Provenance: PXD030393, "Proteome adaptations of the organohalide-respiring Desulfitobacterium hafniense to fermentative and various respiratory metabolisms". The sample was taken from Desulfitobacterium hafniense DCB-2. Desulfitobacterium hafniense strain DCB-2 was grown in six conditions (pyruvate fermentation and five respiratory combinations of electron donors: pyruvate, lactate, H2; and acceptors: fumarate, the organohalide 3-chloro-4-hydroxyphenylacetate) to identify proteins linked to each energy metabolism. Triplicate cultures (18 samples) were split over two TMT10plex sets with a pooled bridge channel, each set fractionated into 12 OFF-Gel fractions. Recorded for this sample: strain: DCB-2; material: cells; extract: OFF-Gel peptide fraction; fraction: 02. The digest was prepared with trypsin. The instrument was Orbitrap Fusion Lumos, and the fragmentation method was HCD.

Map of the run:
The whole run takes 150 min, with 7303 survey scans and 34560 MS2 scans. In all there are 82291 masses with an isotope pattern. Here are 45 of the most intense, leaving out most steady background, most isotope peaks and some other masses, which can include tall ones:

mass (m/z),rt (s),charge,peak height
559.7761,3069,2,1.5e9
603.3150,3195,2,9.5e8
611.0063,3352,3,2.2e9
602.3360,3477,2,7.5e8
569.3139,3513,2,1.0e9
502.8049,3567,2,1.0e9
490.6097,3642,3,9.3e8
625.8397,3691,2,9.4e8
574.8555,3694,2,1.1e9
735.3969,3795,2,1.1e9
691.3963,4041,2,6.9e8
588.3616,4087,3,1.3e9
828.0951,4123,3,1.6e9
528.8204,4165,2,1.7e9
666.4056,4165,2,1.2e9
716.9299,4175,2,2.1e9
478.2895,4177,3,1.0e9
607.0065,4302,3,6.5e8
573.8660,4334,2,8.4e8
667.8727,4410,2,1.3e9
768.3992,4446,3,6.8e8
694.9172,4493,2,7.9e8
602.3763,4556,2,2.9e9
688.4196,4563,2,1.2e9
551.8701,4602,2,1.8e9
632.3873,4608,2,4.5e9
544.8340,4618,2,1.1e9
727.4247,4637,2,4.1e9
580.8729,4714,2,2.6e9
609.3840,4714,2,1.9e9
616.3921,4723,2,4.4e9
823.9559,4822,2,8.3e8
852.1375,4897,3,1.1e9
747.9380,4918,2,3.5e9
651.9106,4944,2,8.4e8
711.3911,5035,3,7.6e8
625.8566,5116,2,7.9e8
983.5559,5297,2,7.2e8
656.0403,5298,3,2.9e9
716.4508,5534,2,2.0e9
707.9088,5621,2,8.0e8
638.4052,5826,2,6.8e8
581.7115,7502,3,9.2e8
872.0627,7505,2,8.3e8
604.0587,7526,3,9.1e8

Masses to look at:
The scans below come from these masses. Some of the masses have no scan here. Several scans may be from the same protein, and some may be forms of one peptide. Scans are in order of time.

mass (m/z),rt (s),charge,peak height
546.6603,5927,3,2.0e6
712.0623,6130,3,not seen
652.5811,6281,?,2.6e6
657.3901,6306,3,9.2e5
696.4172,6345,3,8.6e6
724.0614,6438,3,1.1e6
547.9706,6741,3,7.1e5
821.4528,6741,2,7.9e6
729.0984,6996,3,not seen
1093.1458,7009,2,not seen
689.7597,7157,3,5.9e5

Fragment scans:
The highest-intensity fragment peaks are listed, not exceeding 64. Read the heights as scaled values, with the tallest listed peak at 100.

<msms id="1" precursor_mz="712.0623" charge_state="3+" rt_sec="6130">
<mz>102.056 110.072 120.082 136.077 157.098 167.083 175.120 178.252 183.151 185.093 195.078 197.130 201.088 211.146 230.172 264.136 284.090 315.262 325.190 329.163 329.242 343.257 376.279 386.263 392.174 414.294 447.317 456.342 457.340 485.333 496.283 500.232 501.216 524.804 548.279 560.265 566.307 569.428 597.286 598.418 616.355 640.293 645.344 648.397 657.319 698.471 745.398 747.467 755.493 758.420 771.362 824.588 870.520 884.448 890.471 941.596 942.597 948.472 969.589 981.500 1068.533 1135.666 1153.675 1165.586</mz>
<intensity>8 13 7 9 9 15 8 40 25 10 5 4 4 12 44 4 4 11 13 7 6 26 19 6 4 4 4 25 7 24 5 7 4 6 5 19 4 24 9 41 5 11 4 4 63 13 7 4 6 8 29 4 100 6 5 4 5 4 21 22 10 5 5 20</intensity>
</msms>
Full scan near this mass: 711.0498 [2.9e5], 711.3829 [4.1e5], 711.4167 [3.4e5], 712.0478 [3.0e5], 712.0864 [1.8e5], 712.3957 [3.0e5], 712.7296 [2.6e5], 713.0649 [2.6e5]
Top hit: [TMT6plex]-IILEGDVPSPINPPAGC[Carbamidomethyl]R
How sure: 99%
Source protein: Oligopeptide/dipeptide ABC transporter, ATPase subunit (Dhaf_0457, B8G201)
Annotation:
| m/z | ion |
|---|---|
| 175.120 | y1 |
| 392.174 | y3 |
| 560.265 | y5 |
| 657.319 | y6 |
| 329.163 | y6++ |
| 771.362 | y7 |
| 884.448 | y8 |
| 981.500 | y9 |
| 1068.533 | y10 |
| 1165.586 | y11 |
| 343.257 | b1 |
| 456.342 | b2 |
| 569.428 | b3 |
| 698.471 | b4 |
| 755.493 | b5 |
| 870.520 | b6 |
| 969.589 | b7 |
| 1153.675 | b9 |
| 640.293 | y6-NH3 |
| 1135.666 | b9-H2O |
| 315.262 | a1 |
| 941.596 | a7 |
| 157.098 | int PS-CO |
| 167.083 | int PS-H2O |
| 183.151 | int PI-CO |
| 185.093 | int PS |
| 197.130 | int VP |
| 211.146 | int PI |
| 325.190 | int PIN |
| 102.056 | imm E |
| 230.172 | whole tag |
| 942.597 | a7 isotope |

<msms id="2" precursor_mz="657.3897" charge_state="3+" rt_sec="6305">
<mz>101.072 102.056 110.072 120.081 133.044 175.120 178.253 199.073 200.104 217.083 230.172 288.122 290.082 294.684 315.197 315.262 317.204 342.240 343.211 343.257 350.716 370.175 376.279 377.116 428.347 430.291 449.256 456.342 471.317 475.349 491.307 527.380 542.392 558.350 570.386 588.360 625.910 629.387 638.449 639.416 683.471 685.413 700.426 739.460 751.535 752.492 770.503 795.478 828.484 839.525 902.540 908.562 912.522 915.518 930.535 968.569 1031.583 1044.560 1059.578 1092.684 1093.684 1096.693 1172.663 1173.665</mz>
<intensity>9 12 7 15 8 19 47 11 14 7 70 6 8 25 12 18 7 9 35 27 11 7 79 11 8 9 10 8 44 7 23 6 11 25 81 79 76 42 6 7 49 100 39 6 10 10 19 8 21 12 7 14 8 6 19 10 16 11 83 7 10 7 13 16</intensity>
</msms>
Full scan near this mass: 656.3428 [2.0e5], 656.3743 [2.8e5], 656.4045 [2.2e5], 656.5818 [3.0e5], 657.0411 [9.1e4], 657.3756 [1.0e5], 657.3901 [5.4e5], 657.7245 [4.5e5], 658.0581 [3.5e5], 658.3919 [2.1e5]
Top hit: [TMT6plex]-LQVISC[Carbamidomethyl]EILPPDK[TMT6plex]
How sure: 99%
Source protein: Uncharacterized protein (Dhaf_4104, B8FTM1)
Annotation:
| m/z | ion |
|---|---|
| 376.279 | y1 |
| 491.307 | y2 |
| 588.360 | y3 |
| 294.684 | y3++ |
| 685.413 | y4 |
| 343.211 | y4++ |
| 343.257 | b1 |
| 471.317 | b2 |
| 570.386 | b3 |
| 683.471 | b4 |
| 770.503 | b5 |
| 930.535 | b6 |
| 1059.578 | b7 |
| 1172.663 | b8 |
| 752.492 | b5-H2O |
| 912.522 | b6-H2O |
| 315.262 | a1 |
| 542.392 | a3 |
| 902.540 | a6 |
| 1031.583 | a7 |
| 290.082 | int C[Carbamidomethyl]E |
| 377.116 | int SC[Carbamidomethyl]E |
| 101.072 | imm Q |
| 102.056 | imm E |
| 133.044 | imm C(cam) |
| 230.172 | whole tag |
| 1173.665 | b8 isotope |

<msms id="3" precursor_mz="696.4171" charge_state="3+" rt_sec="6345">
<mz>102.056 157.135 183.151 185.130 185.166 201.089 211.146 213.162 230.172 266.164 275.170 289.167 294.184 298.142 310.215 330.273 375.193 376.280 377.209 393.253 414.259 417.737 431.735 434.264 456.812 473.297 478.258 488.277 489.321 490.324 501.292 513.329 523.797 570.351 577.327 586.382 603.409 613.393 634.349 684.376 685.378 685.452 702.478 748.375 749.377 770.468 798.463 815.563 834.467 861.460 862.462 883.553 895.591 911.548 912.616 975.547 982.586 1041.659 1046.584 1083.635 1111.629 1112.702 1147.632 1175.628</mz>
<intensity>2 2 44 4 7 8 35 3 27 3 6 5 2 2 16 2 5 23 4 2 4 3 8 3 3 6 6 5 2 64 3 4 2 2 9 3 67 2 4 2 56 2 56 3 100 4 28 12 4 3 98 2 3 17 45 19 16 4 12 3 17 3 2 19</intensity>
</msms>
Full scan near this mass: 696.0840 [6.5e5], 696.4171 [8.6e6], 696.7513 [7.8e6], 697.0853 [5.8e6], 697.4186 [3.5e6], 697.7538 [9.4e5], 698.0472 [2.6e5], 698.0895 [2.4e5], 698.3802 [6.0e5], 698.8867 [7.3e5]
Top hit: [TMT6plex]-M[Oxidation]TVGDIIAEPIVINK[TMT6plex]
How sure: 99%
Source protein: Oligopeptide/dipeptide ABC transporter, ATPase subunit (Dhaf_0457, B8G201)
Annotation:
| m/z | ion |
|---|---|
| 376.280 | y1 |
| 490.324 | y2 |
| 603.409 | y3 |
| 702.478 | y4 |
| 815.563 | y5 |
| 912.616 | y6 |
| 456.812 | y6++ |
| 1041.659 | y7 |
| 1112.702 | y8 |
| 613.393 | y9++ |
| 377.209 | b1 |
| 478.258 | b2 |
| 577.327 | b3 |
| 634.349 | b4 |
| 749.377 | b5 |
| 862.462 | b6 |
| 975.547 | b7 |
| 1046.584 | b8 |
| 1175.628 | b9 |
| 473.297 | y2-NH3 |
| 586.382 | y3-NH3 |
| 685.452 | y4-NH3 |
| 895.591 | y6-NH3 |
| 414.259 | b2-CH4SO |
| 513.329 | b3-CH4SO |
| 570.351 | b4-CH4SO |
| 685.378 | b5-CH4SO |
| 798.463 | b6-CH4SO |
| 911.548 | b7-CH4SO |
| 982.586 | b8-CH4SO |
| 1111.629 | b9-CH4SO |
| 834.467 | a6 |
| 1147.632 | a9 |
| 157.135 | int IA-CO |
| 183.151 | int PI-CO |
| 185.130 | int IA |
| 185.166 | int IV-CO |
| 201.089 | int AE |
| 211.146 | int PI |
| 213.162 | int IV |
| 298.142 | int AEP |
| 310.215 | int PIV |
| 102.056 | imm E |
| 230.172 | whole tag |

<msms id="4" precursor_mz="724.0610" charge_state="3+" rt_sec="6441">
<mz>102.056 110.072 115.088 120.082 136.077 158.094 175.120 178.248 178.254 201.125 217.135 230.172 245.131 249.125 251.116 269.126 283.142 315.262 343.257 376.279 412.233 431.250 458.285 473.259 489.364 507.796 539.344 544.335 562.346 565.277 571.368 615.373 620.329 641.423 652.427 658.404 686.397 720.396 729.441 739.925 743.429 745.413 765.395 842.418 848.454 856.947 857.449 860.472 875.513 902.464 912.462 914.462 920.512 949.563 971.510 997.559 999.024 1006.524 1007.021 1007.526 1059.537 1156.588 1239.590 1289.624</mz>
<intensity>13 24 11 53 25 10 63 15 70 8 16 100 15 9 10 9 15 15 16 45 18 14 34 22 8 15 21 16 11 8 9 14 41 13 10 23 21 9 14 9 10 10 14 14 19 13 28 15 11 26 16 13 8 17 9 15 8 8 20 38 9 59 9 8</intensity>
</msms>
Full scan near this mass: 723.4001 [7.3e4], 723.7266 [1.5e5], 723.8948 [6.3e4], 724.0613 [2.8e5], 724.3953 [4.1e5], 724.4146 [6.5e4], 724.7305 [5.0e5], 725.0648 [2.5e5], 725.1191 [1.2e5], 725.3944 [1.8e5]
Top hit: [TMT6plex]-IDLSAERPFFTVNFER
How sure: 99%
Source protein: NUDIX hydrolase (Dhaf_0990, B8FYG3)
Annotation:
| m/z | ion |
|---|---|
| 175.120 | y1 |
| 565.277 | y4 |
| 283.142 | y4++ |
| 765.395 | y6 |
| 912.462 | y7 |
| 1059.537 | y8 |
| 1156.588 | y9 |
| 856.947 | y14++ |
| 914.462 | y15++ |
| 343.257 | b1 |
| 458.285 | b2 |
| 571.368 | b3 |
| 658.404 | b4 |
| 729.441 | b5 |
| 507.796 | b7++ |
| 860.472 | b13++ |
| 158.094 | y1-NH3 |
| 997.559 | b7-NH3 |
| 315.262 | a1 |
| 102.056 | imm E |
| 120.082 | imm F |
| 230.172 | whole tag |

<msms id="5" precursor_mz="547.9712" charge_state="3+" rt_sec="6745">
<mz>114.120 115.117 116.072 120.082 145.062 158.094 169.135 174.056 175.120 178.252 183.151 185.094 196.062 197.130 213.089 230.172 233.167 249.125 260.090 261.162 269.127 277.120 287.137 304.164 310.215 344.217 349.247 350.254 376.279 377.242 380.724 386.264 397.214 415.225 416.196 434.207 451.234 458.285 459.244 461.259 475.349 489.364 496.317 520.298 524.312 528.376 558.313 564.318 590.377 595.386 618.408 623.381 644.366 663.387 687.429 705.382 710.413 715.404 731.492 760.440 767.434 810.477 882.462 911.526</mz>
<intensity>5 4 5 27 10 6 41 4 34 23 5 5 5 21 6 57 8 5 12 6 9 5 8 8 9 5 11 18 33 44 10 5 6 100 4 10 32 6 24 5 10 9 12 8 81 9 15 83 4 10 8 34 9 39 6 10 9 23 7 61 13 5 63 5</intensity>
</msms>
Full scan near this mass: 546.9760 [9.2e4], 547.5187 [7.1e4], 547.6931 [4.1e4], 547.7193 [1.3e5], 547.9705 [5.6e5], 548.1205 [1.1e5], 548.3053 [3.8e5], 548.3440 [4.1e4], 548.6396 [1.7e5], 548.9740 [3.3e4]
Top hit: [TMT6plex]-FFVSGDPVLFER
How sure: 99%
Source protein: Glutamate racemase (murI, B8FVK7)
Annotation:
| m/z | ion |
|---|---|
| 175.120 | y1 |
| 304.164 | y2 |
| 451.234 | y3 |
| 564.318 | y4 |
| 663.387 | y5 |
| 760.440 | y6 |
| 380.724 | y6++ |
| 377.242 | b1 |
| 524.312 | b2 |
| 623.381 | b3 |
| 710.413 | b4 |
| 767.434 | b5 |
| 882.462 | b6 |
| 158.094 | y1-NH3 |
| 287.137 | y2-NH3 |
| 434.207 | y3-NH3 |
| 349.247 | a1 |
| 496.317 | a2 |
| 595.386 | a3 |
| 145.062 | int SG |
| 169.135 | int PV-CO |
| 185.094 | int DP-CO |
| 197.130 | int PV |
| 213.089 | int DP |
| 233.167 | int LF-CO |
| 249.125 | int FE-CO |
| 260.090 | int SGD |
| 261.162 | int LF |
| 277.120 | int FE |
| 310.215 | int PVL |
| 120.082 | imm F |
| 230.172 | whole tag |

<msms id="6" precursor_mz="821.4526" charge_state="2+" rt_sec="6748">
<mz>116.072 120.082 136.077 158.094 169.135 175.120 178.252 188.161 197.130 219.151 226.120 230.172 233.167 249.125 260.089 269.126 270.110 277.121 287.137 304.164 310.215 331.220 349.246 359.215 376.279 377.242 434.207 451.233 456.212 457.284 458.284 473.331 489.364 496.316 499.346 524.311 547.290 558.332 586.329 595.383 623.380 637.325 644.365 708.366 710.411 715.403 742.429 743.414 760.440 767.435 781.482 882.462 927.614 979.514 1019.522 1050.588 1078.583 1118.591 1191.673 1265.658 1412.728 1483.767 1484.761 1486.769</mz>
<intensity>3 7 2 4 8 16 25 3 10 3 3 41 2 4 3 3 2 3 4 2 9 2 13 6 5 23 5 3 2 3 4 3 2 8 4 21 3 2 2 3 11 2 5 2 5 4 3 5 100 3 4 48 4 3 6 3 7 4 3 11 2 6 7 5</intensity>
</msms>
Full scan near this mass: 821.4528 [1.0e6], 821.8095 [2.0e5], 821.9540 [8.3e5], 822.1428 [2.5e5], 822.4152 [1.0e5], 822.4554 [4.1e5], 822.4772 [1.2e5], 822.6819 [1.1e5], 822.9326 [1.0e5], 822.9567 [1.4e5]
The same neutral mass as scan 5, at another charge and at about the same time. Shared peaks include that scan's b3, b4, b5, b6, y1, y2, y3 and y6.
Top hit: [TMT6plex]-FFVSGDPVLFER
How sure: 99%
Source protein: Glutamate racemase (murI, B8FVK7)
Annotation:
| m/z | ion |
|---|---|
| 175.120 | y1 |
| 304.164 | y2 |
| 451.233 | y3 |
| 760.440 | y6 |
| 1019.522 | y9 |
| 1118.591 | y10 |
| 1265.658 | y11 |
| 377.242 | b1 |
| 524.311 | b2 |
| 623.380 | b3 |
| 710.411 | b4 |
| 767.435 | b5 |
| 882.462 | b6 |
| 979.514 | b7 |
| 1078.583 | b8 |
| 1191.673 | b9 |
| 158.094 | y1-NH3 |
| 287.137 | y2-NH3 |
| 434.207 | y3-NH3 |
| 547.290 | y4-NH3 |
| 742.429 | y6-H2O |
| 743.414 | y6-NH3 |
| 349.246 | a1 |
| 496.316 | a2 |
| 595.383 | a3 |
| 1050.588 | a8 |
| 169.135 | int PV-CO |
| 197.130 | int PV |
| 249.125 | int FE-CO |
| 260.089 | int SGD |
| 270.110 | int GDP |
| 277.121 | int FE |
| 310.215 | int PVL |
| 457.284 | int PVLF |
| 586.329 | int PVLFE |
| 120.082 | imm F |
| 230.172 | whole tag |

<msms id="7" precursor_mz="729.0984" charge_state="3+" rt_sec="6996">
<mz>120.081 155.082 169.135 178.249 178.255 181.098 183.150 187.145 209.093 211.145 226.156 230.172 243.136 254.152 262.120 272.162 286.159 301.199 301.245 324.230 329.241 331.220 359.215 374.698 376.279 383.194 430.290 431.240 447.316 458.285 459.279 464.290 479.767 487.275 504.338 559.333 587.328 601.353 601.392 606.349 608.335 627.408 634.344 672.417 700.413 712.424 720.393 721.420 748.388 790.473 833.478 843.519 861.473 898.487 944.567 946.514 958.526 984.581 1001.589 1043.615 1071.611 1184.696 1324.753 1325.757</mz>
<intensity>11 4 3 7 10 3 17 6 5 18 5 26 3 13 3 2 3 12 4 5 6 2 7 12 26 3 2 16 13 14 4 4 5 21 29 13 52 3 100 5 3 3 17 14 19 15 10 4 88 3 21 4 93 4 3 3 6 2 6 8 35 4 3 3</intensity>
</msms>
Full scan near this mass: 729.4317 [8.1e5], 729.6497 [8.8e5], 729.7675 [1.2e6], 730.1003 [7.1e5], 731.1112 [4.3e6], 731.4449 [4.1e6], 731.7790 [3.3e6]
Top hit: [TMT6plex]-EQFNLPLIGTIEPGAK[TMT6plex]
How sure: 99%
Source protein: Glutamate racemase (murI, B8FVK7)
Annotation:
| m/z | ion |
|---|---|
| 376.279 | y1 |
| 447.316 | y2 |
| 504.338 | y3 |
| 601.392 | y4 |
| 301.199 | y4++ |
| 843.519 | y6 |
| 944.567 | y7 |
| 1001.589 | y8 |
| 359.215 | b1 |
| 487.275 | b2 |
| 634.344 | b3 |
| 748.388 | b4 |
| 861.473 | b5 |
| 958.526 | b6 |
| 1071.611 | b7 |
| 1184.696 | b8 |
| 430.290 | y2-NH3 |
| 712.424 | y5-H2O |
| 1324.753 | b10-H2O |
| 331.220 | a1 |
| 459.279 | a2 |
| 606.349 | a3 |
| 720.393 | a4 |
| 833.478 | a5 |
| 1043.615 | a7 |
| 155.082 | int PG |
| 183.150 | int LP-CO |
| 211.145 | int LP |
| 243.136 | int IE |
| 254.152 | int IGT-H2O |
| 262.120 | int FN |
| 272.162 | int IGT |
| 324.230 | int LPL |
| 120.081 | imm F |
| 230.172 | whole tag |
| 1325.757 | b10-H2O isotope |

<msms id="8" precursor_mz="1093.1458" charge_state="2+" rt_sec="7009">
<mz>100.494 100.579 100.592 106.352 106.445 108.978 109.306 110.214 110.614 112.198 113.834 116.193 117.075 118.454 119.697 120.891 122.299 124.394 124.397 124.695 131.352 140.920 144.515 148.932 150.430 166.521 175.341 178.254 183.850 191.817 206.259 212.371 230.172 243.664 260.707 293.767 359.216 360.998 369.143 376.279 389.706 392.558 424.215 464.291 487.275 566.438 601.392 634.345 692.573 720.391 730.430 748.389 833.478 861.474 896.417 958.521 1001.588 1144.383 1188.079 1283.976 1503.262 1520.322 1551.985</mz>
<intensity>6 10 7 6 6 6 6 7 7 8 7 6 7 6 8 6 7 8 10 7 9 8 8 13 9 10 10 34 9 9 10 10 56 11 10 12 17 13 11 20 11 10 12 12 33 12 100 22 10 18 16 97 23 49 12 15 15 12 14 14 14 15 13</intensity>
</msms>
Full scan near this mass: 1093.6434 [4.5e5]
Same neutral mass as scan 7, at another charge and at about the same time. Shared peaks include that scan's b2, b3, b4, b5, b6, y1, y4 and y8.
Top hit: [TMT6plex]-EQFNLPLIGTIEPGAK[TMT6plex]
How sure: 99%
Source protein: Glutamate racemase (murI, B8FVK7)
Annotation:
| m/z | ion |
|---|---|
| 376.279 | y1 |
| 601.392 | y4 |
| 730.430 | y5 |
| 1001.588 | y8 |
| 359.216 | b1 |
| 487.275 | b2 |
| 634.345 | b3 |
| 748.389 | b4 |
| 861.474 | b5 |
| 958.521 | b6 |
| 720.391 | a4 |
| 833.478 | a5 |
| 230.172 | whole tag |

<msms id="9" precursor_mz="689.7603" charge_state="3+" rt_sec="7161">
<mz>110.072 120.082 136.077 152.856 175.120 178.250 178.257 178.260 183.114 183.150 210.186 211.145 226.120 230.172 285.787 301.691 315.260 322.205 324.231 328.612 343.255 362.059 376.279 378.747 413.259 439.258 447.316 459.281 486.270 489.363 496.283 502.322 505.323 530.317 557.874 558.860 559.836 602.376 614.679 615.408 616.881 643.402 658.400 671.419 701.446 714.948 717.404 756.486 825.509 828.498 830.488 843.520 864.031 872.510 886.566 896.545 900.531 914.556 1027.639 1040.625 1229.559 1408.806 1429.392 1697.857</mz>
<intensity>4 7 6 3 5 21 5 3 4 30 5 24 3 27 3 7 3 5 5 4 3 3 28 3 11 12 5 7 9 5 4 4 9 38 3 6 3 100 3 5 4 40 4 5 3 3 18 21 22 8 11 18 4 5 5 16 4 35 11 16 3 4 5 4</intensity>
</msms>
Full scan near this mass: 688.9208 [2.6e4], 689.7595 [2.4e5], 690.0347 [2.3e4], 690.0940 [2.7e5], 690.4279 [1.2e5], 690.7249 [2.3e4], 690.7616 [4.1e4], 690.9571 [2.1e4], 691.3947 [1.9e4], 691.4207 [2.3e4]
Top hit: [TMT6plex]-TQALLSAIPIIDPEK[TMT6plex]
How sure: 99%
Source protein: Oligopeptide/dipeptide ABC transporter, ATPase subunit (Dhaf_0457, B8G201)
Annotation:
| m/z | ion |
|---|---|
| 376.279 | y1 |
| 505.323 | y2 |
| 602.376 | y3 |
| 301.691 | y3++ |
| 717.404 | y4 |
| 830.488 | y5 |
| 1040.625 | y7 |
| 459.281 | b2 |
| 530.317 | b3 |
| 643.402 | b4 |
| 756.486 | b5 |
| 843.520 | b6 |
| 914.556 | b7 |
| 1027.639 | b8 |
| 825.509 | b6-H2O |
| 896.545 | b7-H2O |
| 502.322 | a3 |
| 615.408 | a4 |
| 886.566 | a7 |
| 183.150 | int IP-CO |
| 211.145 | int IP |
| 324.231 | int IPI |
| 439.258 | int PIID |
| 230.172 | whole tag |

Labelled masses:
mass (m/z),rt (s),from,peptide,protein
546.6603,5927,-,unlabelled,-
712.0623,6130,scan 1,[TMT6plex]-IILEGDVPSPINPPAGC[Carbamidomethyl]R,"Oligopeptide/dipeptide ABC transporter, ATPase subunit (B8G201)"
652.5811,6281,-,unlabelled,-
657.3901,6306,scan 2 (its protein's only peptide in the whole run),[TMT6plex]-LQVISC[Carbamidomethyl]EILPPDK[TMT6plex],Uncharacterized protein (B8FTM1) (rests on one peptide)
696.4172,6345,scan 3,[TMT6plex]-M[Oxidation]TVGDIIAEPIVINK[TMT6plex],"Oligopeptide/dipeptide ABC transporter, ATPase subunit (B8G201)"
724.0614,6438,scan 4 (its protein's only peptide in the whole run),[TMT6plex]-IDLSAERPFFTVNFER,NUDIX hydrolase (B8FYG3) (rests on one peptide)
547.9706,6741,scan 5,[TMT6plex]-FFVSGDPVLFER,murI
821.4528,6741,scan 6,[TMT6plex]-FFVSGDPVLFER,murI
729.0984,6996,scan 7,[TMT6plex]-EQFNLPLIGTIEPGAK[TMT6plex],murI
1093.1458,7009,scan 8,[TMT6plex]-EQFNLPLIGTIEPGAK[TMT6plex],murI
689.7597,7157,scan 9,[TMT6plex]-TQALLSAIPIIDPEK[TMT6plex],"Oligopeptide/dipeptide ABC transporter, ATPase subunit (B8G201)"

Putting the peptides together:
- Scans 1, 3 and 9: 3 peptides of Oligopeptide/dipeptide ABC transporter, ATPase subunit (Dhaf_0457, B8G201). These scans cover residues 109-123, 251-265 and 270-287 of its 321 residues.
- Scans 5, 6, 7 and 8: 2 peptides of Glutamate racemase (murI, B8FVK7). These scans cover residues 102-117 and 264-275 of its 295 residues.